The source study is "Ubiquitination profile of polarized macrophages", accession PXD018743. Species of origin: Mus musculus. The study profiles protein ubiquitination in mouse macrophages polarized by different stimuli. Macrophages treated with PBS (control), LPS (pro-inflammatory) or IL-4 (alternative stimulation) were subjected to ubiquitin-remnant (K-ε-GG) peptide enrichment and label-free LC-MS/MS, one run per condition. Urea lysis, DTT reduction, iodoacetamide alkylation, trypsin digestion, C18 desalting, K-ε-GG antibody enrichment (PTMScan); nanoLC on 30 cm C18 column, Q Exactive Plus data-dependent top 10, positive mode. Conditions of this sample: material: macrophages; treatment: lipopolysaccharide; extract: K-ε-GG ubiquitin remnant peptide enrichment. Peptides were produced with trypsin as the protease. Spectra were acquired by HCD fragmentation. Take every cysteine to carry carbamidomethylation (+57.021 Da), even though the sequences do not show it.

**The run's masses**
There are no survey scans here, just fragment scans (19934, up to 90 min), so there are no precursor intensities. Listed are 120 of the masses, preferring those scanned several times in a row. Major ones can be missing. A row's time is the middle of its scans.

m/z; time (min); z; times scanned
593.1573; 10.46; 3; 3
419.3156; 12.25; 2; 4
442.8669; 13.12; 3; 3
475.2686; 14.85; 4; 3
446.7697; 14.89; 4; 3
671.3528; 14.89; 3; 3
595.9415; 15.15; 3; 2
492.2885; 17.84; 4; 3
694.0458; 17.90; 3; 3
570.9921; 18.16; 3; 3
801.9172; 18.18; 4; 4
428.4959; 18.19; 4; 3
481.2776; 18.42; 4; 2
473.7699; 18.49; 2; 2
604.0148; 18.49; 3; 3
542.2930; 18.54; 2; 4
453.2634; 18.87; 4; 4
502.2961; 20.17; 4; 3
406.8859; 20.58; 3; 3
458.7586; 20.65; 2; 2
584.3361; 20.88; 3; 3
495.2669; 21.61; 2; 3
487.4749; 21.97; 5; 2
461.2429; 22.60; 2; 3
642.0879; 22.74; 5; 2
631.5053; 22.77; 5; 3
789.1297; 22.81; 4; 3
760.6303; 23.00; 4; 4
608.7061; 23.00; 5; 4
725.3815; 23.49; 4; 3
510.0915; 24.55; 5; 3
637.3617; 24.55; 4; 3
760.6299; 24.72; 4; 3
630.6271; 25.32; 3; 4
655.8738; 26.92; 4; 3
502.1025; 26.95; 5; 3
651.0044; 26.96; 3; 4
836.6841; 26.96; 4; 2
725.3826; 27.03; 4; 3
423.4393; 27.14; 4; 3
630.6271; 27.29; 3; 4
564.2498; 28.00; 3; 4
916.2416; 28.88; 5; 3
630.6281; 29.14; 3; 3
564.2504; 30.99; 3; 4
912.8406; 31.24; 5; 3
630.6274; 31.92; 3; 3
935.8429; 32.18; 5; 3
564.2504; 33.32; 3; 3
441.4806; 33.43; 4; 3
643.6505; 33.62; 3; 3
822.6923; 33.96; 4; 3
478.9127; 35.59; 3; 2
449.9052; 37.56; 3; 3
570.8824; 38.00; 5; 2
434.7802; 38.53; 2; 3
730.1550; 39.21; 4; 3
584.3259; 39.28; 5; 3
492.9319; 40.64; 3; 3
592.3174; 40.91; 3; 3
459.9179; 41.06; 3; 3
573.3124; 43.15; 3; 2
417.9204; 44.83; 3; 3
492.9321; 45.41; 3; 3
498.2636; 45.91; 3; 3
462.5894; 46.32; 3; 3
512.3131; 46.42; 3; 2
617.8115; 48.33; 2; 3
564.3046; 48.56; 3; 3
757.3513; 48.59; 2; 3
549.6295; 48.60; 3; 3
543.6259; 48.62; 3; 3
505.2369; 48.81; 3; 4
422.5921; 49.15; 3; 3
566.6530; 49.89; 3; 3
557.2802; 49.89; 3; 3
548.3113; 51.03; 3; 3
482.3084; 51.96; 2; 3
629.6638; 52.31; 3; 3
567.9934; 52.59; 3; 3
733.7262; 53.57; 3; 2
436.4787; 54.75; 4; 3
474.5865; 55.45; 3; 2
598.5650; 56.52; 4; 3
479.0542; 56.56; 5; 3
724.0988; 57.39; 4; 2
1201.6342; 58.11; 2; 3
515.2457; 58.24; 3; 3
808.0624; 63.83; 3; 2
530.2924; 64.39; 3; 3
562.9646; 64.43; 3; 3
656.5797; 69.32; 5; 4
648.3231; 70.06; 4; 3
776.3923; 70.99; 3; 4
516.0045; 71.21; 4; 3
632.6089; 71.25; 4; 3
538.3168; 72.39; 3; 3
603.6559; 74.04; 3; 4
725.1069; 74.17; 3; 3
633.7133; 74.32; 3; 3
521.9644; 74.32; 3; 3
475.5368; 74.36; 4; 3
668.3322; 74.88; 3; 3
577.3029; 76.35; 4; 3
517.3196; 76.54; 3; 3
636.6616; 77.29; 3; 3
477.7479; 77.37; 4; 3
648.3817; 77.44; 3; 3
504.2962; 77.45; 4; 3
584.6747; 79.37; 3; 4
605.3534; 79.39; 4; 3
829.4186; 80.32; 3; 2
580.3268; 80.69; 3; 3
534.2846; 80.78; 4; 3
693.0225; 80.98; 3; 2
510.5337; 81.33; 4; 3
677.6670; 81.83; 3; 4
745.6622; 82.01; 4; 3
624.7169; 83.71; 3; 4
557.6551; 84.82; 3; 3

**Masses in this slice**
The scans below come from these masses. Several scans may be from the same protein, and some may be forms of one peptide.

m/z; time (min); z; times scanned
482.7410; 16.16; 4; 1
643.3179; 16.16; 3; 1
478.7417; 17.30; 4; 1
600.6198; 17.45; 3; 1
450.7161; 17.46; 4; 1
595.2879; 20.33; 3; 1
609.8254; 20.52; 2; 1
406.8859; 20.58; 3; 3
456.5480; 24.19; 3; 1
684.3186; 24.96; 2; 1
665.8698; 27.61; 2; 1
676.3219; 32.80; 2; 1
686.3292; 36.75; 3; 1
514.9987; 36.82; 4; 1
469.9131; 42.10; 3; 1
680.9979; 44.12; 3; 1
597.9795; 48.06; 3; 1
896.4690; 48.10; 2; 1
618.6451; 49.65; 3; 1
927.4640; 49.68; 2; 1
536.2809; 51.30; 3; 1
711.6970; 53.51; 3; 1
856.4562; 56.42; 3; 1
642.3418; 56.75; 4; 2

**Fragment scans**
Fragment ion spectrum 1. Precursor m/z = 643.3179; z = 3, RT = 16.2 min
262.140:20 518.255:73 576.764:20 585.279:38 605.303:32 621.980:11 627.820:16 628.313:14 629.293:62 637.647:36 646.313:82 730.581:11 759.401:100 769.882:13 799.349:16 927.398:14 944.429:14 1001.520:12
Putative IDs:
- KNM[Oxidation]HSANQK[GG]IQGAQDK, probability 90%
Source protein: Perilipin-2 (Plin2, P43883)
Annotation:
262.140 20 y2
518.255 73 y5
576.764 20 b9-NH3^2
585.279 38 b9^2
605.303 32 ?
621.980 11 precursor-CH4SO^3
627.820 16 ?
628.313 14 y6-H2O
629.293 62 y6-NH3
637.647 36 precursor-NH3^3
646.313 82 y6
730.581 11 ?
759.401 100 y7
769.882 13 b13^2
799.349 16 b7
927.398 14 b8
944.429 14 ?
1001.520 12 y8

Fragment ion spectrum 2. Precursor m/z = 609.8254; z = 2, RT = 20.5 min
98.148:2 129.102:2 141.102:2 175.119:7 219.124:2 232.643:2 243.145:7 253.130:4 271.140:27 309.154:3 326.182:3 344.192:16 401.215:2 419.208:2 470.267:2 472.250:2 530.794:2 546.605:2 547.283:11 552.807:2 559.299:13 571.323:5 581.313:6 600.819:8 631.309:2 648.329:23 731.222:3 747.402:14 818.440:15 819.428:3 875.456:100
Putative IDs:
- TK[GG]GAVTGSVER, probability 99%
Source protein: Perilipin-2 (Plin2, P43883)
Annotation:
98.148 2 ?
129.102 2 ?
141.102 2 ?
175.119 7 y1
219.124 2 ?
232.643 2 ?
243.145 7 ?
253.130 4 ?
271.140 27 ?
309.154 3 ?
326.182 3 b2-H2O
344.192 16 b2
401.215 2 b3
419.208 2 ?
470.267 2 ?
472.250 2 b4
530.794 2 ?
546.605 2 ?
547.283 11 y5
552.807 2 ?
559.299 13 y10^2
571.323 5 b5
581.313 6 ?
600.819 8 precursor-H2O^2
631.309 2 y6-NH3
648.329 23 y6
731.222 3 ?
747.402 14 y7
818.440 15 y8
819.428 3 ?
875.456 100 y9

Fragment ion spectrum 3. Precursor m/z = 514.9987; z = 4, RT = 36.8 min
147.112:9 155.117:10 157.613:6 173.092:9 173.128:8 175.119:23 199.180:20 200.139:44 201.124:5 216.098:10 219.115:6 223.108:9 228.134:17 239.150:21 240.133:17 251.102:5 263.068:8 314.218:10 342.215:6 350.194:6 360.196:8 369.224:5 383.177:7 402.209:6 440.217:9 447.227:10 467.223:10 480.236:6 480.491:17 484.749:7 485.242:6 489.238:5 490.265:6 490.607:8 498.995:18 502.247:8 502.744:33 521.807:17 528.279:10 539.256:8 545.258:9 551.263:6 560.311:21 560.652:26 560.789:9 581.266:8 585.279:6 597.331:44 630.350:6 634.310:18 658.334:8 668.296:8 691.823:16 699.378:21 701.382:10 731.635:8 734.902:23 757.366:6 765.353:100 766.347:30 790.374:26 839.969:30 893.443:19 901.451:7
Putative IDs:
- K[GG]VEGFDM[Oxidation]VQKPSNYER, probability 99%
Source protein: Perilipin-2 (Plin2, P43883)
Annotation:
147.112 9 ?
155.117 10 ?
157.613 6 ?
173.092 9 ?
173.128 8 ?
175.119 23 y1
199.180 20 ?
200.139 44 ?
201.124 5 ?
216.098 10 ?
219.115 6 ?
223.108 9 ?
228.134 17 ?
239.150 21 ?
240.133 17 ?
251.102 5 ?
263.068 8 ?
314.218 10 a2
342.215 6 b2
350.194 6 ?
360.196 8 ?
369.224 5 ?
383.177 7 y6^2
402.209 6 ?
440.217 9 ?
447.227 10 y7^2
467.223 10 y3
480.236 6 ?
480.491 17 ?
484.749 7 ?
485.242 6 ?
489.238 5 ?
490.265 6 ?
490.607 8 ?
498.995 18 ?
502.247 8 y8-H2O^2
502.744 33 y8-NH3^2
521.807 17 ?
528.279 10 b4
539.256 8 ?
545.258 9 ?
551.263 6 ?
560.311 21 ?
560.652 26 ?
560.789 9 y9^2
581.266 8 y4
585.279 6 b14^3
597.331 44 ?
630.350 6 ?
634.310 18 y10^2
658.334 8 ?
668.296 8 y5
691.823 16 y11^2
699.378 21 ?
701.382 10 ?
731.635 8 ?
734.902 23 ?
757.366 6 ?
765.353 100 y6
766.347 30 ?
790.374 26 b6
839.969 30 ?
893.443 19 y7
901.451 7 ?

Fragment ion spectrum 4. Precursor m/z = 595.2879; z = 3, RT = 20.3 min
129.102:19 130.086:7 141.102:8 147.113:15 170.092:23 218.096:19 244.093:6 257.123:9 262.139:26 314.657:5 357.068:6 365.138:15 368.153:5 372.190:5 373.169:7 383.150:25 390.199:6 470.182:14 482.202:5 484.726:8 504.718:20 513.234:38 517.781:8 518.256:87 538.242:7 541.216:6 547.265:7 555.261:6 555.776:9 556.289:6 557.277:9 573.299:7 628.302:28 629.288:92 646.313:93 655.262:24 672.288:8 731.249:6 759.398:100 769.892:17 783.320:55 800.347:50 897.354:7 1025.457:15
Relative to scan 1, the neutral mass is about 144.09 Da lighter. The peaks in common include that scan's y2, y5, y6 and y7. Shifted by that mass, divided by the ion's charge: scan 1's b7 to 655.262 (b6 here), b8 to 783.320 (b7 here), b9^2 to 513.234 (b8^2 here).
Putative IDs:
- NMHSANQK[GG]IQGAQDK, probability 99%
Source protein: Perilipin-2 (Plin2, P43883)
Annotation:
129.102 19 y1-H2O
130.086 7 y1-NH3
141.102 8 ?
147.113 15 y1
170.092 23 ?
218.096 19 a2
244.093 6 int. QD
257.123 9 int. QGA
262.139 26 y2
314.657 5 y6-H2O^2
357.068 6 ?
365.138 15 b3-H2O
368.153 5 ?
372.190 5 y3-H2O
373.169 7 y3-NH3
383.150 25 b3
390.199 6 y3
470.182 14 b4
482.202 5 ?
484.726 8 ?
504.718 20 b8-NH3^2
513.234 38 b8^2
517.781 8 ?
518.256 87 y5
538.242 7 ?
541.216 6 b5
547.265 7 ?
555.261 6 ?
555.776 9 ?
556.289 6 y9-H2O^2
557.277 9 y14^3
573.299 7 ?
628.302 28 y6-H2O
629.288 92 y6-NH3
646.313 93 y6
655.262 24 b6
672.288 8 ?
731.249 6 ?
759.398 100 y7
769.892 17 y13^2
783.320 55 b7
800.347 50 ?
897.354 7 ?
1025.457 15 b8

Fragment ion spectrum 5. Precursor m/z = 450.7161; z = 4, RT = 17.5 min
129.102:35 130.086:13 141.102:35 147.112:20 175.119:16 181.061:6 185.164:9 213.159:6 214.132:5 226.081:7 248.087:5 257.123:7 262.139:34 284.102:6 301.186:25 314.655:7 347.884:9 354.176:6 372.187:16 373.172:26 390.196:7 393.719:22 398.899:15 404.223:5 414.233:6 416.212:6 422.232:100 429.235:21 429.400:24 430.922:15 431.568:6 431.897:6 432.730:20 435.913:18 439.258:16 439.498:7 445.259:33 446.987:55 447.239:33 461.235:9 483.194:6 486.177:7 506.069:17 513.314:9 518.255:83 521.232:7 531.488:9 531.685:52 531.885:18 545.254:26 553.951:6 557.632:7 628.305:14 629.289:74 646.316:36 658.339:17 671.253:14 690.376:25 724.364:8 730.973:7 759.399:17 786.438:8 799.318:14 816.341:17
Relative to scan 4, this peptide measures about 15.99 Da heavier. Recurring here: that scan's y1, y2, y3, y5, y6 and y7. Moved by the same mass, divided by the ion's charge: that scan's b4 to 486.177, b6 to 671.253, b7 to 799.318, b8^2 to 521.232.
Putative IDs:
- NM[Oxidation]HSANQK[GG]IQGAQDK, probability 99%
Source protein: Perilipin-2 (Plin2, P43883)
Annotation:
129.102 35 y1-H2O
130.086 13 y1-NH3
141.102 35 ?
147.112 20 y1
175.119 16 ?
181.061 6 ?
185.164 9 ?
213.159 6 ?
214.132 5 ?
226.081 7 ?
248.087 5 ?
257.123 7 int. QGA
262.139 34 y2
284.102 6 ?
301.186 25 ?
314.655 7 y6-H2O^2
347.884 9 ?
354.176 6 ?
372.187 16 y3-H2O
373.172 26 y3-NH3
390.196 7 y3
393.719 22 ?
398.899 15 ?
404.223 5 ?
414.233 6 ?
416.212 6 ?
422.232 100 ?
429.235 21 ?
429.400 24 ?
430.922 15 ?
431.568 6 ?
431.897 6 ?
432.730 20 ?
435.913 18 ?
439.258 16 ?
439.498 7 ?
445.259 33 ?
446.987 55 ?
447.239 33 ?
461.235 9 y4
483.194 6 ?
486.177 7 b4
506.069 17 ?
513.314 9 ?
518.255 83 y5
521.232 7 b8^2
531.488 9 ?
531.685 52 ?
531.885 18 ?
545.254 26 ?
553.951 6 ?
557.632 7 ?
628.305 14 y6-H2O
629.289 74 y6-NH3
646.316 36 y6
658.339 17 ?
671.253 14 b6
690.376 25 ?
724.364 8 ?
730.973 7 ?
759.399 17 y7
786.438 8 ?
799.318 14 b7
816.341 17 ?

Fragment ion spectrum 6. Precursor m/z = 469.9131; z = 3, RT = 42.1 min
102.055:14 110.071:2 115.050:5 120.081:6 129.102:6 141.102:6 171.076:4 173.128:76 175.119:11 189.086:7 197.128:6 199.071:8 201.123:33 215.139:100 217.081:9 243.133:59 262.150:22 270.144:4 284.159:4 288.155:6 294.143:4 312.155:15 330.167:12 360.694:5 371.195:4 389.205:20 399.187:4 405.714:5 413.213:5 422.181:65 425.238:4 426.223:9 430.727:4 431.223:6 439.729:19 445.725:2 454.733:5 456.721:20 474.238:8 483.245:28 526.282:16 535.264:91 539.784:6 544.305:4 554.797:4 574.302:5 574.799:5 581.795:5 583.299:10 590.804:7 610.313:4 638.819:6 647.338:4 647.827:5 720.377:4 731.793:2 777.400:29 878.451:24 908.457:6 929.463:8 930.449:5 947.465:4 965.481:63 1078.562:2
Putative IDs:
- LESLSTK[GG]LCSR, probability 99%
Source protein: Perilipin-2 (Plin2, P43883)
Annotation:
102.055 14 E immonium
110.071 2 ?
115.050 5 ?
120.081 6 ?
129.102 6 ?
141.102 6 ?
171.076 4 int. ST-H2O
173.128 76 int. SL-CO
175.119 11 y1
189.086 7 int. ST
197.128 6 ?
199.071 8 int. ES-H2O
201.123 33 int. SL
215.139 100 a2
217.081 9 int. ES
243.133 59 b2
262.150 22 y2
270.144 4 int. SLS-H2O
284.159 4 ?
288.155 6 int. SLS
294.143 4 ?
312.155 15 b3-H2O
330.167 12 b3
360.694 5 ?
371.195 4 ?
389.205 20 y5^2
399.187 4 ?
405.714 5 ?
413.213 5 int. STK[GG]-H2O
422.181 65 y3
425.238 4 b4-H2O
426.223 9 ?
430.727 4 y6-H2O^2
431.223 6 int. STK[GG]
439.729 19 y6^2
445.725 2 ?
454.733 5 ?
456.721 20 ?
474.238 8 y7-H2O^2
483.245 28 y7^2
526.282 16 ?
535.264 91 y4
539.784 6 y8^2
544.305 4 int. LSTK[GG]
554.797 4 ?
574.302 5 y9-H2O^2
574.799 5 y9-H2O^2 13C
581.795 5 ?
583.299 10 y9^2
590.804 7 ?
610.313 4 ?
638.819 6 y10-H2O^2
647.338 4 ?
647.827 5 y10^2
720.377 4 ?
731.793 2 ?
777.400 29 y5
878.451 24 y6
908.457 6 ?
929.463 8 ?
930.449 5 ?
947.465 4 y7-H2O
965.481 63 y7
1078.562 2 y8

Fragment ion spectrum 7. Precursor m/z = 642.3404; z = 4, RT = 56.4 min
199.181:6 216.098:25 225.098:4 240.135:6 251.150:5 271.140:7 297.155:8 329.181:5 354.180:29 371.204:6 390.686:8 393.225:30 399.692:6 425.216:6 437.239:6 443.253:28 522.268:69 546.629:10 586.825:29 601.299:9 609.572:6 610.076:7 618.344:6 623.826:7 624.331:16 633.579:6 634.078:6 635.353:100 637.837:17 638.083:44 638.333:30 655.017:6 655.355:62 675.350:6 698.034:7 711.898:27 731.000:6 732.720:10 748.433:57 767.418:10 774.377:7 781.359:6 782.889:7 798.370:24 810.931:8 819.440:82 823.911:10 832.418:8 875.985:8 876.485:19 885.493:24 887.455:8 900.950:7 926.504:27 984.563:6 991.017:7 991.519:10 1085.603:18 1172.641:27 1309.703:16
Putative IDs:
- QK[GG]SQETISQLHSTVHLIEFAR, probability 99%
Source protein: Perilipin-2 (Plin2, P43883)
Annotation:
199.181 6 ?
216.098 25 int. SQ
225.098 4 int. HS
240.135 6 ?
251.150 5 int. LH
271.140 7 ?
297.155 8 ?
329.181 5 int. ISQ
354.180 29 b2-NH3
371.204 6 b2
390.686 8 ?
393.225 30 y3
399.692 6 b6-H2O^2
425.216 6 int. HSTV
437.239 6 y11^3
443.253 28 y7^2
522.268 69 y4
546.629 10 y14^3
586.825 29 y10^2
601.299 9 ?
609.572 6 ?
610.076 7 ?
618.344 6 ?
623.826 7 ?
624.331 16 ?
633.579 6 ?
634.078 6 ?
635.353 100 y5
637.837 17 precursor-H2O^4
638.083 44 precursor-NH3^4
638.333 30 precursor-NH3^4 13C
655.017 6 ?
655.355 62 y11^2
675.350 6 ?
698.034 7 ?
711.898 27 y12^2
731.000 6 ?
732.720 10 y19^3
748.433 57 y6
767.418 10 y13-NH3^2
774.377 7 ?
781.359 6 ?
782.889 7 b13-H2O^2
798.370 24 b6-H2O
810.931 8 y14-NH3^2
819.440 82 y14^2
823.911 10 ?
832.418 8 b14-H2O^2
875.985 8 y15^2
876.485 19 ?
885.493 24 y7
887.455 8 ?
900.950 7 b15-H2O^2
926.504 27 y16^2
984.563 6 y8
991.017 7 ?
991.519 10 ?
1085.603 18 y9
1172.641 27 y10
1309.703 16 y11

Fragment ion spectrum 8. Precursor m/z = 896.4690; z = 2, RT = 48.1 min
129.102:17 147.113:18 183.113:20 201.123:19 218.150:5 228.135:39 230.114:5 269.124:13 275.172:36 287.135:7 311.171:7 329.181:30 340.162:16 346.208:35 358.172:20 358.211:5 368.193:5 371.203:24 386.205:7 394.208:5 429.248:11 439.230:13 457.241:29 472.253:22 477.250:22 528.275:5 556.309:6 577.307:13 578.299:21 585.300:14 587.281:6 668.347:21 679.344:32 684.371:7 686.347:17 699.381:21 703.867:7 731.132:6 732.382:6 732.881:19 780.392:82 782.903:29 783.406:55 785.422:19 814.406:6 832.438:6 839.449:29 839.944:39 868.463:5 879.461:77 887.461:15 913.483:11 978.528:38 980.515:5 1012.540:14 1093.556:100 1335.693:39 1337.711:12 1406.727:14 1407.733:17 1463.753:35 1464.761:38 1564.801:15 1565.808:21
Putative IDs:
- GAVTGAK[GG]DVVTTTMAGAK, probability 99%
Source protein: Perilipin-2 (Plin2, P43883)
Annotation:
129.102 17 y1-H2O
147.113 18 y1
183.113 20 ?
201.123 19 y2-NH3
218.150 5 y2
228.135 39 b3
230.114 5 int. TGA
269.124 13 ?
275.172 36 y3
287.135 7 ?
311.171 7 b4-H2O
329.181 30 b4
340.162 16 ?
346.208 35 y4
358.172 20 int. K[GG]D
358.211 5 a5
368.193 5 b5-H2O
371.203 24 int. GAK[GG]
386.205 7 b5
394.208 5 ?
429.248 11 a6
439.230 13 b6-H2O
457.241 29 b6
472.253 22 int. TGAK[GG]
477.250 22 y5
528.275 5 int. AK[GG]DV
556.309 6 int. K[GG]DVV
577.307 13 ?
578.299 21 y6
585.300 14 ?
587.281 6 ?
668.347 21 y12^2
679.344 32 y7
684.371 7 ?
686.347 17 ?
699.381 21 b7
703.867 7 y13^2
731.132 6 ?
732.382 6 y14^2
732.881 19 ?
780.392 82 y8
782.903 29 y15^2
783.406 55 y15^2 13C
785.422 19 ?
814.406 6 b8
832.438 6 y16^2
839.449 29 ?
839.944 39 ?
868.463 5 ?
879.461 77 y9
887.461 15 precursor-H2O^2
913.483 11 ?
978.528 38 y10
980.515 5 ?
1012.540 14 b10
1093.556 100 y11
1335.693 39 y12
1337.711 12 ?
1406.727 14 y13
1407.733 17 y13 13C
1463.753 35 y14
1464.761 38 y14 13C
1564.801 15 y15
1565.808 21 y15 13C

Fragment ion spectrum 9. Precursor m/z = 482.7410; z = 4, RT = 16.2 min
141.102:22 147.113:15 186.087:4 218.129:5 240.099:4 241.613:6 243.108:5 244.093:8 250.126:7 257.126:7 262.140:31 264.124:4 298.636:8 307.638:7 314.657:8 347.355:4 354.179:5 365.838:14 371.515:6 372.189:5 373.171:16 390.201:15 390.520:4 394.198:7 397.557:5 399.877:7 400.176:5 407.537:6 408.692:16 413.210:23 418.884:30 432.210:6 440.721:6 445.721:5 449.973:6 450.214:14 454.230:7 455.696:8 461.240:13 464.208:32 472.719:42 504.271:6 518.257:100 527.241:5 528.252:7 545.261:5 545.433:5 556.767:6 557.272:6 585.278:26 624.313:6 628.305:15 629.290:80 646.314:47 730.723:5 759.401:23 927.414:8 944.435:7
The same neutral mass as scan 1, at another charge and at about the same time. Recurring here: that scan's b8, b9^2, y2, y5, y6 and y7.
Putative IDs:
- KNM[Oxidation]HSANQK[GG]IQGAQDK, probability 99%
Source protein: Perilipin-2 (Plin2, P43883)
Annotation:
141.102 22 ?
147.113 15 y1
186.087 4 int. AN
218.129 5 ?
240.099 4 ?
241.613 6 ?
243.108 5 int. NQ
244.093 8 int. QD
250.126 7 ?
257.126 7 int. QGA
262.140 31 y2
264.124 4 b4^2
298.636 8 b5-H2O^2
307.638 7 b5^2
314.657 8 y6-H2O^2
347.355 4 ?
354.179 5 ?
365.838 14 ?
371.515 6 ?
372.189 5 y3-H2O
373.171 16 y3-NH3
390.201 15 y3
390.520 4 b9^3
394.198 7 ?
397.557 5 ?
399.877 7 ?
400.176 5 b7^2
407.537 6 ?
408.692 16 ?
413.210 23 ?
418.884 30 ?
432.210 6 ?
440.721 6 ?
445.721 5 ?
449.973 6 ?
450.214 14 ?
454.230 7 ?
455.696 8 b8-NH3^2
461.240 13 y4
464.208 32 b8^2
472.719 42 ?
504.271 6 ?
518.257 100 y5
527.241 5 b4
528.252 7 ?
545.261 5 ?
545.433 5 ?
556.767 6 ?
557.272 6 ?
585.278 26 b9^2
624.313 6 ?
628.305 15 y6-H2O
629.290 80 y6-NH3
646.314 47 y6
730.723 5 ?
759.401 23 y7
927.414 8 b8
944.435 7 ?

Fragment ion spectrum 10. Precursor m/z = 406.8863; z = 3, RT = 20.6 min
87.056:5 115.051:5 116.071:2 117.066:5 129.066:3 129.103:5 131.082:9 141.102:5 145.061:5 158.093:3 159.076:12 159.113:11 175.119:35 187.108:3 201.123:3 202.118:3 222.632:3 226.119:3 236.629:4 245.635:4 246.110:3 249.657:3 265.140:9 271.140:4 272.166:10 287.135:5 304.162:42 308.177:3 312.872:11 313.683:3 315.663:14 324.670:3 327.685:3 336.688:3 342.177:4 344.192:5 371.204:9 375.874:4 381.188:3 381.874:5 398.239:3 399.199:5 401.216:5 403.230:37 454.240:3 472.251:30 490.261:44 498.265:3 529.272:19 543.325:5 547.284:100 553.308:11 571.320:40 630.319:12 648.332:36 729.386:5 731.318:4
The same neutral mass as scan 2, in a different charge state and at about the same time. The peaks in common include scan 2's b2, b3, b4, b5, y1, y5 and y6.
Putative IDs:
- TK[GG]GAVTGSVER, probability 98%
Source protein: Perilipin-2 (Plin2, P43883)
Annotation:
87.056 5 ?
115.051 5 ?
116.071 2 ?
117.066 5 int. GS-CO
129.066 3 int. GA
129.103 5 ?
131.082 9 int. TG-CO
141.102 5 ?
145.061 5 int. GS
158.093 3 y1-NH3
159.076 12 int. TG
159.113 11 int. SV-CO
175.119 35 y1
187.108 3 int. SV
201.123 3 int. VT
202.118 3 y3^2
222.632 3 ?
226.119 3 ?
236.629 4 b4^2
245.635 4 y4^2
246.110 3 int. TGS
249.657 3 ?
265.140 9 y5-H2O^2
271.140 4 ?
272.166 10 ?
287.135 5 y2-NH3
304.162 42 y2
308.177 3 ?
312.872 11 ?
313.683 3 ?
315.663 14 y6-H2O^2
324.670 3 y6^2
327.685 3 b6-H2O^2
336.688 3 b6^2
342.177 4 ?
344.192 5 b2
371.204 9 int. K[GG]GA
375.874 4 ?
381.188 3 ?
381.874 5 ?
398.239 3 ?
399.199 5 ?
401.216 5 b3
403.230 37 y3
454.240 3 b4-H2O
472.251 30 b4
490.261 44 y4
498.265 3 ?
529.272 19 y5-H2O
543.325 5 a5
547.284 100 y5
553.308 11 b5-H2O
571.320 40 b5
630.319 12 y6-H2O
648.332 36 y6
729.386 5 b7
731.318 4 ?

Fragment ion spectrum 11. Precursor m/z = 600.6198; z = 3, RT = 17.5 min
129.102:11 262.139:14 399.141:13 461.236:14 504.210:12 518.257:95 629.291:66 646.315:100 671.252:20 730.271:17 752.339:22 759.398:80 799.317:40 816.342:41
The same neutral mass as scan 5, at another charge and at about the same time. Recurring here: that scan's b6, b7, y2, y4, y5, y6 and y7.
Putative IDs:
- NM[Oxidation]HSANQK[GG]IQGAQDK, probability 99%
Source protein: Perilipin-2 (Plin2, P43883)
Annotation:
129.102 11 y1-H2O
262.139 14 y2
399.141 13 b3
461.236 14 y4
504.210 12 ?
518.257 95 y5
629.291 66 y6-NH3
646.315 100 y6
671.252 20 b6
730.271 17 ?
752.339 22 ?
759.398 80 y7
799.317 40 b7
816.342 41 ?

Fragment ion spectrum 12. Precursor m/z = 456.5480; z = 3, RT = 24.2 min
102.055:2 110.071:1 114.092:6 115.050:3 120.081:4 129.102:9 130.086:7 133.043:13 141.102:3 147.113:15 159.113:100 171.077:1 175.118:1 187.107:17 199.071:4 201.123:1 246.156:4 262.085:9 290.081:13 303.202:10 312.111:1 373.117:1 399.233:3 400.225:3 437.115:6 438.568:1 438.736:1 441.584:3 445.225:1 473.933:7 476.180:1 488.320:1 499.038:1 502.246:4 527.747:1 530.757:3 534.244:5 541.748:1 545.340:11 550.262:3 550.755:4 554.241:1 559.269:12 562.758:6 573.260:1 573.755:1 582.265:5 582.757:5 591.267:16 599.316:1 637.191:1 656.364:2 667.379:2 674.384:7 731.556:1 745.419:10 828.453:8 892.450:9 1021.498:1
Putative IDs:
- SVCEM[Oxidation]AEK[GG]GVK, probability 99%
Source protein: Perilipin-2 (Plin2, P43883)
Annotation:
102.055 2 E immonium
110.071 1 ?
114.092 6 ?
115.050 3 ?
120.081 4 ?
129.102 9 y1-H2O
130.086 7 y1-NH3
133.043 13 C(cam) immonium
141.102 3 ?
147.113 15 y1
159.113 100 a2
171.077 1 ?
175.118 1 ?
187.107 17 b2
199.071 4 ?
201.123 1 ?
246.156 4 ?
262.085 9 int. CE-CO
290.081 13 int. CE
303.202 10 y3
312.111 1 ?
373.117 1 ?
399.233 3 int. K[GG]GV
400.225 3 ?
437.115 6 int. CEM[Oxidation]
438.568 1 ?
438.736 1 ?
441.584 3 ?
445.225 1 ?
473.933 7 ?
476.180 1 b4
488.320 1 ?
499.038 1 ?
502.246 4 y8-H2O^2
527.747 1 ?
530.757 3 ?
534.244 5 ?
541.748 1 ?
545.340 11 y4
550.262 3 ?
550.755 4 ?
554.241 1 ?
559.269 12 y9-CH4SO^2
562.758 6 ?
573.260 1 ?
573.755 1 ?
582.265 5 y9-H2O^2
582.757 5 y9-NH3^2
591.267 16 y9^2
599.316 1 ?
637.191 1 ?
656.364 2 ?
667.379 2 ?
674.384 7 y5
731.556 1 ?
745.419 10 y6
828.453 8 y7-CH4SO
892.450 9 y7
1021.498 1 y8

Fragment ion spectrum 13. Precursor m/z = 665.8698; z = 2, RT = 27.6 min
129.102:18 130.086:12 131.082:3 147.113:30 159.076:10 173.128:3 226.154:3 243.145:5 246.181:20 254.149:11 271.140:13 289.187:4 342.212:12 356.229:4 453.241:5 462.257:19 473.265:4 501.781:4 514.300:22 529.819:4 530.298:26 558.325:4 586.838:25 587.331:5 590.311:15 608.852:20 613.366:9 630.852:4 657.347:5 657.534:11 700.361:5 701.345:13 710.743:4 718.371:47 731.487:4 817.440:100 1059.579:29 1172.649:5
Putative IDs:
- ASLK[GG]VQQSEVK, probability 99%
Source protein: Perilipin-2 (Plin2, P43883)
Annotation:
129.102 18 y1-H2O
130.086 12 y1-NH3
131.082 3 a2
147.113 30 y1
159.076 10 b2
173.128 3 ?
226.154 3 ?
243.145 5 ?
246.181 20 y2
254.149 11 b3-H2O
271.140 13 ?
289.187 4 ?
342.212 12 int. K[GG]V
356.229 4 int. LK[GG]
453.241 5 ?
462.257 19 y4
473.265 4 ?
501.781 4 ?
514.300 22 b4
529.819 4 ?
530.298 26 y8^2
558.325 4 ?
586.838 25 y9^2
587.331 5 ?
590.311 15 y5
608.852 20 ?
613.366 9 b5
630.852 4 ?
657.347 5 precursor-NH3^2
657.534 11 ?
700.361 5 y6-H2O
701.345 13 y6-NH3
710.743 4 ?
718.371 47 y6
731.487 4 ?
817.440 100 y7
1059.579 29 y8
1172.649 5 y9

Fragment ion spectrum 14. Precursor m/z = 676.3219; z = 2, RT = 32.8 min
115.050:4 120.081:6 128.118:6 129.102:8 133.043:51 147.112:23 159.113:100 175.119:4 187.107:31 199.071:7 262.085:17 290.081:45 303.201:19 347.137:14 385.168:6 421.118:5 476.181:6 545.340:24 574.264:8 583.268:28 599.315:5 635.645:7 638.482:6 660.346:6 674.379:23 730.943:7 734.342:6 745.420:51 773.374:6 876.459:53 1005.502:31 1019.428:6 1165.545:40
Against scan 12, the neutral mass is about 15.99 Da lighter. Recurring here: that scan's b2, b4, y1, y3, y4, y5 and y6. Moved by the same mass, divided by the ion's charge: that scan's y7 to 876.459, y8 to 1005.502, y9^2 to 583.268.
Putative IDs:
- SVCEMAEK[GG]GVK, probability 99%
Source protein: Perilipin-2 (Plin2, P43883)
Annotation:
115.050 4 ?
120.081 6 ?
128.118 6 ?
129.102 8 y1-H2O
133.043 51 C(cam) immonium
147.112 23 y1
159.113 100 a2
175.119 4 ?
187.107 31 b2
199.071 7 ?
262.085 17 int. CE-CO
290.081 45 int. CE
303.201 19 y3
347.137 14 b3
385.168 6 ?
421.118 5 int. CEM
476.181 6 b4
545.340 24 y4
574.264 8 y9-H2O^2
583.268 28 y9^2
599.315 5 ?
635.645 7 ?
638.482 6 ?
660.346 6 ?
674.379 23 y5
730.943 7 ?
734.342 6 ?
745.420 51 y6
773.374 6 ?
876.459 53 y7
1005.502 31 y8
1019.428 6 ?
1165.545 40 ?

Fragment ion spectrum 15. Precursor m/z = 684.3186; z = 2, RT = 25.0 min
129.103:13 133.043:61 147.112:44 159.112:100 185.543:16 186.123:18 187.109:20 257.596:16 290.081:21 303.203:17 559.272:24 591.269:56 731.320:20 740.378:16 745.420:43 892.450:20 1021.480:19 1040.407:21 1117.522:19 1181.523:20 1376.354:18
Same neutral mass as scan 12, in a different charge state. The peaks in common include scan 12's b2, y1, y3, y6, y7, y8 and y9^2.
Putative IDs:
- SVCEM[Oxidation]AEK[GG]GVK, probability 99%
Source protein: Perilipin-2 (Plin2, P43883)
Annotation:
129.103 13 y1-H2O
133.043 61 C(cam) immonium
147.112 44 y1
159.112 100 a2
185.543 16 ?
186.123 18 ?
187.109 20 b2
257.596 16 ?
290.081 21 int. CE
303.203 17 y3
559.272 24 ?
591.269 56 y9^2
731.320 20 ?
740.378 16 ?
745.420 43 y6
892.450 20 y7
1021.480 19 y8
1040.407 21 ?
1117.522 19 y9-CH4SO
1181.523 20 y9
1376.354 18 ?

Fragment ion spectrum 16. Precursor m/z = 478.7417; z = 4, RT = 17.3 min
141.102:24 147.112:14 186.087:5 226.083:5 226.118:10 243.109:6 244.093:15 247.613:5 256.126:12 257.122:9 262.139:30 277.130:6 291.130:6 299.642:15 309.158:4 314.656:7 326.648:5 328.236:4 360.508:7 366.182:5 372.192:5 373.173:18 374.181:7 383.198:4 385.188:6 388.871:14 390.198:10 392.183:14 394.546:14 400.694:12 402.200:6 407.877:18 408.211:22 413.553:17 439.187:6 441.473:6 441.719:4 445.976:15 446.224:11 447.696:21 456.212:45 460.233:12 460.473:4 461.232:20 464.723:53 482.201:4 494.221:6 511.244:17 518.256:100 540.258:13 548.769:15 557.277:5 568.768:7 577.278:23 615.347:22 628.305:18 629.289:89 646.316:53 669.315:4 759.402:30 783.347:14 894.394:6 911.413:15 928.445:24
Relative to scan 1, this peptide measures about 15.99 Da lighter. The peaks in common include scan 1's y2, y5, y6 and y7. Moved by the same mass, divided by the ion's charge: scan 1's b7 to 783.347, b8 to 911.413, b9^2 to 577.278.
Putative IDs:
- KNMHSANQK[GG]IQGAQDK, probability 99%
Source protein: Perilipin-2 (Plin2, P43883)
Annotation:
141.102 24 ?
147.112 14 y1
186.087 5 int. AN
226.083 5 ?
226.118 10 b2-NH3
243.109 6 int. NQ
244.093 15 int. QD
247.613 5 b4-NH3^2
256.126 12 b4^2
257.122 9 int. QGA
262.139 30 y2
277.130 6 ?
291.130 6 b5-NH3^2
299.642 15 b5^2
309.158 4 ?
314.656 7 y6-H2O^2
326.648 5 b6-NH3^2
328.236 4 ?
360.508 7 ?
366.182 5 ?
372.192 5 y3-H2O
373.173 18 y3-NH3
374.181 7 b3
383.198 4 ?
385.188 6 b9^3
388.871 14 ?
390.198 10 y3
392.183 14 b7^2
394.546 14 ?
400.694 12 ?
402.200 6 ?
407.877 18 ?
408.211 22 ?
413.553 17 ?
439.187 6 ?
441.473 6 ?
441.719 4 ?
445.976 15 ?
446.224 11 ?
447.696 21 b8-NH3^2
456.212 45 b8^2
460.233 12 ?
460.473 4 ?
461.232 20 y4
464.723 53 ?
482.201 4 ?
494.221 6 b4-NH3
511.244 17 b4
518.256 100 y5
540.258 13 ?
548.769 15 ?
557.277 5 y14^3
568.768 7 b9-NH3^2
577.278 23 b9^2
615.347 22 ?
628.305 18 y6-H2O
629.289 89 y6-NH3
646.316 53 y6
669.315 4 b6
759.402 30 y7
783.347 14 b7
894.394 6 b8-NH3
911.413 15 b8
928.445 24 ?

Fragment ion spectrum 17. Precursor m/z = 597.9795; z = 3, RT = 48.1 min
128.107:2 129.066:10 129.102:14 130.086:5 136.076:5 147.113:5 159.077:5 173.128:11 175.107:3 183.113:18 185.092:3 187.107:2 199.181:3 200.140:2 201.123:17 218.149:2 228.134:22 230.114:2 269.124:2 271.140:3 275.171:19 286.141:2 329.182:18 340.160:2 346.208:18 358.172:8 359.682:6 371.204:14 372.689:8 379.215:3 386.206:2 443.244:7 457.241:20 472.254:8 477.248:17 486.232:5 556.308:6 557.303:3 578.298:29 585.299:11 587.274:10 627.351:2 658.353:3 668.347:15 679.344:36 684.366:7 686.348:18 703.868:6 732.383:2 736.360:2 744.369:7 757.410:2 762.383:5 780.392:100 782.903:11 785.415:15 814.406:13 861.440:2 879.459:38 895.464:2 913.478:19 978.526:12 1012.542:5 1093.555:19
Same neutral mass as scan 8, in a different charge state and at about the same time. Recurring here: scan 8's y8, y9, y10, y11, y12^2, y13^2, y14^2 and y15^2.
Putative IDs:
- GAVTGAK[GG]DVVTTTMAGAK, probability 99%
Source protein: Perilipin-2 (Plin2, P43883)
Annotation:
128.107 2 ?
129.066 10 b2
129.102 14 y1-H2O
130.086 5 y1-NH3
136.076 5 ?
147.113 5 y1
159.077 5 int. TG
173.128 11 ?
175.107 3 ?
183.113 18 ?
185.092 3 ?
187.107 2 ?
199.181 3 ?
200.140 2 a3
201.123 17 y2-NH3
218.149 2 y2
228.134 22 b3
230.114 2 int. TGA
269.124 2 ?
271.140 3 ?
275.171 19 y3
286.141 2 ?
329.182 18 b4
340.160 2 ?
346.208 18 y4
358.172 8 int. K[GG]D
359.682 6 ?
371.204 14 int. GAK[GG]
372.689 8 ?
379.215 3 ?
386.206 2 b5
443.244 7 ?
457.241 20 b6
472.254 8 int. TGAK[GG]
477.248 17 y5
486.232 5 int. GAK[GG]D
556.308 6 int. K[GG]DVV
557.303 3 b11^2
578.298 29 y6
585.299 11 ?
587.274 10 ?
627.351 2 ?
658.353 3 ?
668.347 15 y12^2
679.344 36 y7
684.366 7 ?
686.348 18 ?
703.868 6 y13^2
732.383 2 y14^2
736.360 2 ?
744.369 7 ?
757.410 2 ?
762.383 5 y8-H2O
780.392 100 y8
782.903 11 y15^2
785.415 15 ?
814.406 13 b8
861.440 2 ?
879.459 38 y9
895.464 2 b9-H2O
913.478 19 b9
978.526 12 y10
1012.542 5 b10
1093.555 19 y11

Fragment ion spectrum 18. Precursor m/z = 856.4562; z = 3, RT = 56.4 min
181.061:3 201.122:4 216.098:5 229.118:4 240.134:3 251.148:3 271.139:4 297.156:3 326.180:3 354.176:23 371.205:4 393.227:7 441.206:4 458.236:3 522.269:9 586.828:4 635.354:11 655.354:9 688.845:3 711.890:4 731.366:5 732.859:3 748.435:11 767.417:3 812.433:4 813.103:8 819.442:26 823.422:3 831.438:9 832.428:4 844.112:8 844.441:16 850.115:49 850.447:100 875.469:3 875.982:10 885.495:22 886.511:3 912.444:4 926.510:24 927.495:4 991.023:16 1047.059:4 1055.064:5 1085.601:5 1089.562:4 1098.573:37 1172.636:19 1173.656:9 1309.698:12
Putative IDs:
- QK[GG]SQETISQLHSTVHLIEFAR as its M+1 isotope, probability 90%
Source protein: Perilipin-2 (Plin2, P43883)
Annotation:
181.061 3 ?
201.122 4 int. IS
216.098 5 int. SQ
229.118 4 ?
240.134 3 ?
251.148 3 int. LH
271.139 4 ?
297.156 3 ?
326.180 3 ?
354.176 23 b2-NH3
371.205 4 b2
393.227 7 y3
441.206 4 b3-NH3
458.236 3 b3
522.269 9 y4
586.828 4 y10^2
635.354 11 y5
655.354 9 y11^2
688.845 3 b11-H2O^2
711.890 4 y12^2
731.366 5 ?
732.859 3 b12-NH3^2
748.435 11 y6
767.417 3 y13-NH3^2
812.433 4 ?
813.103 8 ?
819.442 26 y14^2
823.422 3 ?
831.438 9 ?
832.428 4 b14-H2O^2
844.112 8 ?
844.441 16 ?
850.115 49 precursor-H2O^3
850.447 100 precursor-NH3^3
875.469 3 ?
875.982 10 y15^2
885.495 22 y7
886.511 3 ?
912.444 4 b7-NH3
926.510 24 y16^2
927.495 4 ?
991.023 16 y17^2
1047.059 4 ?
1055.064 5 y18^2
1085.601 5 y9
1089.562 4 y19-H2O^2
1098.573 37 y19^2
1172.636 19 y10
1173.656 9 ?
1309.698 12 y11

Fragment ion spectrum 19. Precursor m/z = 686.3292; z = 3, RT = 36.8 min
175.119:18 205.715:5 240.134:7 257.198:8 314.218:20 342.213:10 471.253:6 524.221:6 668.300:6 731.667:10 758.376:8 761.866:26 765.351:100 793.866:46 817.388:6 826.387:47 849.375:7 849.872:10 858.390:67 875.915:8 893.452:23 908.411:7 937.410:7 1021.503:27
The same neutral mass as scan 3, at another charge and at about the same time. Shared peaks include scan 3's b2, y1, y5, y6 and y7.
Putative IDs:
- K[GG]VEGFDM[Oxidation]VQKPSNYER, probability 99%
Source protein: Perilipin-2 (Plin2, P43883)
Annotation:
175.119 18 y1
205.715 5 ?
240.134 7 ?
257.198 8 ?
314.218 20 a2
342.213 10 b2
471.253 6 b3
524.221 6 ?
668.300 6 y5
731.667 10 ?
758.376 8 ?
761.866 26 y13-CH4SO^2
765.351 100 y6
793.866 46 y13^2
817.388 6 ?
826.387 47 y14-CH4SO^2
849.375 7 y14-H2O^2
849.872 10 y14-NH3^2
858.390 67 y14^2
875.915 8 ?
893.452 23 y7
908.411 7 ?
937.410 7 b7
1021.503 27 y8

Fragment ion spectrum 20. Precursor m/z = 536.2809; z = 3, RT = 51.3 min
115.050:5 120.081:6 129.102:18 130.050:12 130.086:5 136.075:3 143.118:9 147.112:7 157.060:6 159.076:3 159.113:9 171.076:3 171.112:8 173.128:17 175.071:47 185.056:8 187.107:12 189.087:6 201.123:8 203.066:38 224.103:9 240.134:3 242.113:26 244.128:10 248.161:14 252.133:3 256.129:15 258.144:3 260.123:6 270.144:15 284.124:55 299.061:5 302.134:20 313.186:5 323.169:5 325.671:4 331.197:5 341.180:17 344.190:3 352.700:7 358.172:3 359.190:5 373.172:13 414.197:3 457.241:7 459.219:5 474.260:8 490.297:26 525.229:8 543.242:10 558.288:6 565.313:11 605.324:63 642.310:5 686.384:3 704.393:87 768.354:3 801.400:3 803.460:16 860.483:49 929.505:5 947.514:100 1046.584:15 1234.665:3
Putative IDs:
- DSVASTVSGVVDK[GG]TK, probability 99%
Source protein: Perilipin-2 (Plin2, P43883)
Annotation:
115.050 5 ?
120.081 6 ?
129.102 18 y1-H2O
130.050 12 ?
130.086 5 y1-NH3
136.075 3 ?
143.118 9 int. VA-CO
147.112 7 y1
157.060 6 ?
159.076 3 int. AS
159.113 9 int. SV-CO
171.076 3 int. ST-H2O
171.112 8 int. VA
173.128 17 int. TV-CO
175.071 47 a2
185.056 8 b2-H2O
187.107 12 int. SV
189.087 6 int. ST
201.123 8 int. TV
203.066 38 b2
224.103 9 ?
240.134 3 int. SVA-H2O
242.113 26 int. AST-H2O
244.128 10 int. VSG
248.161 14 y2
252.133 3 ?
256.129 15 ?
258.144 3 int. SVA
260.123 6 int. AST
270.144 15 ?
284.124 55 b3-H2O
299.061 5 ?
302.134 20 b3
313.186 5 ?
323.169 5 ?
325.671 4 ?
331.197 5 ?
341.180 17 ?
344.190 3 y5-NH3^2
352.700 7 y5^2
358.172 3 int. DK[GG]
359.190 5 int. VAST
373.172 13 b4
414.197 3 ?
457.241 7 int. VDK[GG]
459.219 5 int. DK[GG]T
474.260 8 y8^2
490.297 26 y3
525.229 8 ?
543.242 10 b6-H2O
558.288 6 int. VDK[GG]T
565.313 11 y10-H2O^2
605.324 63 y4
642.310 5 b7-H2O
686.384 3 y5-H2O
704.393 87 y5
768.354 3 ?
801.400 3 ?
803.460 16 y6
860.483 49 y7
929.505 5 y8-H2O
947.514 100 y8
1046.584 15 y9
1234.665 3 y11

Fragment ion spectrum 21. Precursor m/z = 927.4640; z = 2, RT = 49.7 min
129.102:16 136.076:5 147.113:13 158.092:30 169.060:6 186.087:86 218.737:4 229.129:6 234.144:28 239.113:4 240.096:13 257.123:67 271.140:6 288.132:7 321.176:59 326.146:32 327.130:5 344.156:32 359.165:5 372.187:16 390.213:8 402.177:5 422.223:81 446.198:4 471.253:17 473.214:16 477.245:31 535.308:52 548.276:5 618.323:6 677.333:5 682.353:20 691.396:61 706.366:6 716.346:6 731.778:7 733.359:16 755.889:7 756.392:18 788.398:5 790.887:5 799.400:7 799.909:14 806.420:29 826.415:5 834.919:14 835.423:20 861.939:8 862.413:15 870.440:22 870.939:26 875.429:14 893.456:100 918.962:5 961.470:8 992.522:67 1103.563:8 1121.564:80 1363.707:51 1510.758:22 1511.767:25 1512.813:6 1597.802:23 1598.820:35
Putative IDs:
- NAASFK[GG]EVSDGVLTSSK, probability 99%
Source protein: Perilipin-2 (Plin2, P43883)
Annotation:
129.102 16 y1-H2O
136.076 5 ?
147.113 13 y1
158.092 30 a2
169.060 6 b2-NH3
186.087 86 b2
218.737 4 ?
229.129 6 a3
234.144 28 y2
239.113 4 b3-H2O
240.096 13 b3-NH3
257.123 67 b3
271.140 6 ?
288.132 7 ?
321.176 59 y3
326.146 32 b4-H2O
327.130 5 b4-NH3
344.156 32 b4
359.165 5 ?
372.187 16 int. K[GG]E
390.213 8 int. FK[GG]
402.177 5 ?
422.223 81 y4
446.198 4 ?
471.253 17 int. K[GG]EV
473.214 16 b5-H2O
477.245 31 int. SFK[GG]
535.308 52 y5
548.276 5 ?
618.323 6 int. FK[GG]EV
677.333 5 ?
682.353 20 y12^2
691.396 61 y7
706.366 6 ?
716.346 6 ?
731.778 7 ?
733.359 16 b6
755.889 7 y13^2
756.392 18 ?
788.398 5 ?
790.887 5 y14-NH3^2
799.400 7 y14^2
799.909 14 ?
806.420 29 y8
826.415 5 y15-NH3^2
834.919 14 y15^2
835.423 20 y15^2 13C
861.939 8 ?
862.413 15 ?
870.440 22 y16^2
870.939 26 y16^2 13C
875.429 14 ?
893.456 100 y9
918.962 5 ?
961.470 8 b8
992.522 67 y10
1103.563 8 y11-H2O
1121.564 80 y11
1363.707 51 y12
1510.758 22 y13
1511.767 25 y13 13C
1512.813 6 ?
1597.802 23 y14
1598.820 35 ?

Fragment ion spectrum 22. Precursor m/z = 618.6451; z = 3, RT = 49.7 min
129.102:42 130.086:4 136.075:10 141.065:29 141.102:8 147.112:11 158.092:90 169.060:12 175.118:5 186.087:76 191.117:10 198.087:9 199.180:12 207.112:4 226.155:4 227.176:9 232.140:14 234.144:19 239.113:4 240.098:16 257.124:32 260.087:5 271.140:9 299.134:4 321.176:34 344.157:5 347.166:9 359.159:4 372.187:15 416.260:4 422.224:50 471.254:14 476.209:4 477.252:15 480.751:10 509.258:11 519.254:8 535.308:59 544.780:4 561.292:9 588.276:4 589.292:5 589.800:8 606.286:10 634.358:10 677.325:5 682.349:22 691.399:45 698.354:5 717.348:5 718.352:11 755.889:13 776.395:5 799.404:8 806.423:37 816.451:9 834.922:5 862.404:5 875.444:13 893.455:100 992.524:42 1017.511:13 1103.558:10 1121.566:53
Same neutral mass as scan 21, in a different charge state and at about the same time. The peaks in common include scan 21's y8, y9, y10, y11, y12^2, y13^2, y14^2 and y15^2.
Putative IDs:
- NAASFK[GG]EVSDGVLTSSK, probability 99%
Source protein: Perilipin-2 (Plin2, P43883)
Annotation:
129.102 42 y1-H2O
130.086 4 y1-NH3
136.075 10 ?
141.065 29 ?
141.102 8 ?
147.112 11 y1
158.092 90 a2
169.060 12 b2-NH3
175.118 5 ?
186.087 76 b2
191.117 10 ?
198.087 9 ?
199.180 12 ?
207.112 4 ?
226.155 4 ?
227.176 9 ?
232.140 14 ?
234.144 19 y2
239.113 4 b3-H2O
240.098 16 b3-NH3
257.124 32 b3
260.087 5 int. SDG
271.140 9 ?
299.134 4 ?
321.176 34 y3
344.157 5 b4
347.166 9 ?
359.159 4 ?
372.187 15 int. K[GG]E
416.260 4 ?
422.224 50 y4
471.254 14 int. K[GG]EV
476.209 4 ?
477.252 15 ?
480.751 10 ?
509.258 11 ?
519.254 8 int. FK[GG]E
535.308 59 y5
544.780 4 ?
561.292 9 y11^2
588.276 4 ?
589.292 5 ?
589.800 8 ?
606.286 10 int. SFK[GG]E
634.358 10 ?
677.325 5 ?
682.349 22 y12^2
691.399 45 y7
698.354 5 ?
717.348 5 ?
718.352 11 ?
755.889 13 y13^2
776.395 5 ?
799.404 8 y14^2
806.423 37 y8
816.451 9 ?
834.922 5 y15^2
862.404 5 b7
875.444 13 y9-H2O
893.455 100 y9
992.524 42 y10
1017.511 13 ?
1103.558 10 y11-H2O
1121.566 53 y11

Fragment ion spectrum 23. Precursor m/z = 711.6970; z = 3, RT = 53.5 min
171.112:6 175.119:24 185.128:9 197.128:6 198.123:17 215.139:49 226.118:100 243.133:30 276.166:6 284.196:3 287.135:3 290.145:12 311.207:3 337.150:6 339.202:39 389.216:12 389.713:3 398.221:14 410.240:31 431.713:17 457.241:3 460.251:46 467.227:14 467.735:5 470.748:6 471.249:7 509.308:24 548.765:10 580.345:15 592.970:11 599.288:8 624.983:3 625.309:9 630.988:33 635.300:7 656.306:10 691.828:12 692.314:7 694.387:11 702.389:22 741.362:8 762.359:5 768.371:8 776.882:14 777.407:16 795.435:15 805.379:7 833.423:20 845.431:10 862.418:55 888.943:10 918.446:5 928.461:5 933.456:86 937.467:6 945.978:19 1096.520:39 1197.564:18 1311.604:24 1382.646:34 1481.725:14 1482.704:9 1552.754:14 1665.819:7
Putative IDs:
- LEPQIAVANTYACK[GG]GLDR, probability 99%
Source protein: Perilipin-2 (Plin2, P43883)
Annotation:
171.112 6 int. AV
175.119 24 y1
185.128 9 int. IA
197.128 6 ?
198.123 17 int. PQ-CO
215.139 49 a2
226.118 100 int. PQ
243.133 30 b2
276.166 6 ?
284.196 3 int. IAV
287.135 3 int. ANT
290.145 12 y2
311.207 3 ?
337.150 6 ?
339.202 39 int. PQI
389.216 12 ?
389.713 3 ?
398.221 14 ?
410.240 31 int. PQIA
431.713 17 y6^2
457.241 3 ?
460.251 46 y4
467.227 14 y7^2
467.735 5 ?
470.748 6 ?
471.249 7 ?
509.308 24 int. PQIAV
548.765 10 y8^2
580.345 15 int. PQIAVA
592.970 11 ?
599.288 8 y9^2
624.983 3 ?
625.309 9 ?
630.988 33 y16^3
635.300 7 ?
656.306 10 y10^2
691.828 12 y11^2
692.314 7 ?
694.387 11 ?
702.389 22 y5
741.362 8 y12^2
762.359 5 ?
768.371 8 y13-NH3^2
776.882 14 y13^2
777.407 16 ?
795.435 15 ?
805.379 7 ?
833.423 20 y14^2
845.431 10 ?
862.418 55 y6
888.943 10 y15-NH3^2
918.446 5 ?
928.461 5 ?
933.456 86 y7
937.467 6 y16-NH3^2
945.978 19 y16^2
1096.520 39 y8
1197.564 18 y9
1311.604 24 y10
1382.646 34 y11
1481.725 14 y12
1482.704 9 ?
1552.754 14 y13
1665.819 7 ?

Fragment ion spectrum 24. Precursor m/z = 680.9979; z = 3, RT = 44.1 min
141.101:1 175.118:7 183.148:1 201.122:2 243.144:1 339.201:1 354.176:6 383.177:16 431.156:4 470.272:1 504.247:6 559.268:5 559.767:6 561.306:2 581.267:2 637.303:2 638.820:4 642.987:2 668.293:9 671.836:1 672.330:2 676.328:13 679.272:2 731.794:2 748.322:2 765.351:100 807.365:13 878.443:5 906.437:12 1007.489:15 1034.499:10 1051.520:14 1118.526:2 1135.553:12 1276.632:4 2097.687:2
Relative to scan 3, the neutral mass is about 15.99 Da lighter. The peaks in common include scan 3's y1, y4, y5, y6 and y6^2.
Putative IDs:
- KVEGFDMVQK[GG]PSNYER, probability 99%
Source protein: Perilipin-2 (Plin2, P43883)
Annotation:
141.101 1 ?
175.118 7 y1
183.148 1 ?
201.122 2 ?
243.144 1 ?
339.201 1 b3-H2O
354.176 6 ?
383.177 16 y6^2
431.156 4 ?
470.272 1 int. VQK[GG]
504.247 6 y7^2
559.268 5 y8-H2O^2
559.767 6 y8-NH3^2
561.306 2 b5
581.267 2 y4
637.303 2 ?
638.820 4 b10^2
642.987 2 ?
668.293 9 y5
671.836 1 ?
672.330 2 ?
676.328 13 b6
679.272 2 ?
731.794 2 ?
748.322 2 y6-NH3
765.351 100 y6
807.365 13 b7
878.443 5 a8
906.437 12 b8
1007.489 15 y7
1034.499 10 b9
1051.520 14 ?
1118.526 2 y8-NH3
1135.553 12 y8
1276.632 4 b10
2097.687 2 ?

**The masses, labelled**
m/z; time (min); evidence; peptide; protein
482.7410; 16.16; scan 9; KNM[Oxidation]HSANQK[GG]IQGAQDK; Plin2
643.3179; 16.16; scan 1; KNM[Oxidation]HSANQK[GG]IQGAQDK; Plin2
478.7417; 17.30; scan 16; KNMHSANQK[GG]IQGAQDK; Plin2
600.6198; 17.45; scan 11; NM[Oxidation]HSANQK[GG]IQGAQDK; Plin2
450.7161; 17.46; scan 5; NM[Oxidation]HSANQK[GG]IQGAQDK; Plin2
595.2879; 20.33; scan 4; NMHSANQK[GG]IQGAQDK; Plin2
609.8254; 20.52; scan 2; TK[GG]GAVTGSVER; Plin2
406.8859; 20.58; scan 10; TK[GG]GAVTGSVER; Plin2
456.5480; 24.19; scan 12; SVCEM[Oxidation]AEK[GG]GVK; Plin2
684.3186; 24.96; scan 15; SVCEM[Oxidation]AEK[GG]GVK; Plin2
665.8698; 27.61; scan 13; ASLK[GG]VQQSEVK; Plin2
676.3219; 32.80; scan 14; SVCEMAEK[GG]GVK; Plin2
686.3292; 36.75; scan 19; K[GG]VEGFDM[Oxidation]VQKPSNYER; Plin2
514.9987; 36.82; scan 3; K[GG]VEGFDM[Oxidation]VQKPSNYER; Plin2
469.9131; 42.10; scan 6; LESLSTK[GG]LCSR; Plin2
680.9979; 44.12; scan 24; KVEGFDMVQK[GG]PSNYER; Plin2
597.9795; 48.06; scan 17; GAVTGAK[GG]DVVTTTMAGAK; Plin2
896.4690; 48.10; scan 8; GAVTGAK[GG]DVVTTTMAGAK; Plin2
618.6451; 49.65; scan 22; NAASFK[GG]EVSDGVLTSSK; Plin2
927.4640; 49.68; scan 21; NAASFK[GG]EVSDGVLTSSK; Plin2
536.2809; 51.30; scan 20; DSVASTVSGVVDK[GG]TK; Plin2
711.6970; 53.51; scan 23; LEPQIAVANTYACK[GG]GLDR; Plin2
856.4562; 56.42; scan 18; QK[GG]SQETISQLHSTVHLIEFAR as its M+1 isotope; Plin2
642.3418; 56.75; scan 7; QK[GG]SQETISQLHSTVHLIEFAR; Plin2

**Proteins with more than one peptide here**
- Scans 1, 2, 3, 4, 5, 6, 7, 8, 9, 10, 11, 12, 13, 14, 15, 16, 17, 18, 19, 20, 21, 22, 23 and 24: 12 peptides of Perilipin-2 (Plin2, P43883). These scans cover residues 45-55, 72-89, 110-151, 202-228, 242-278, 357-373 and 413-423 of its 425 residues.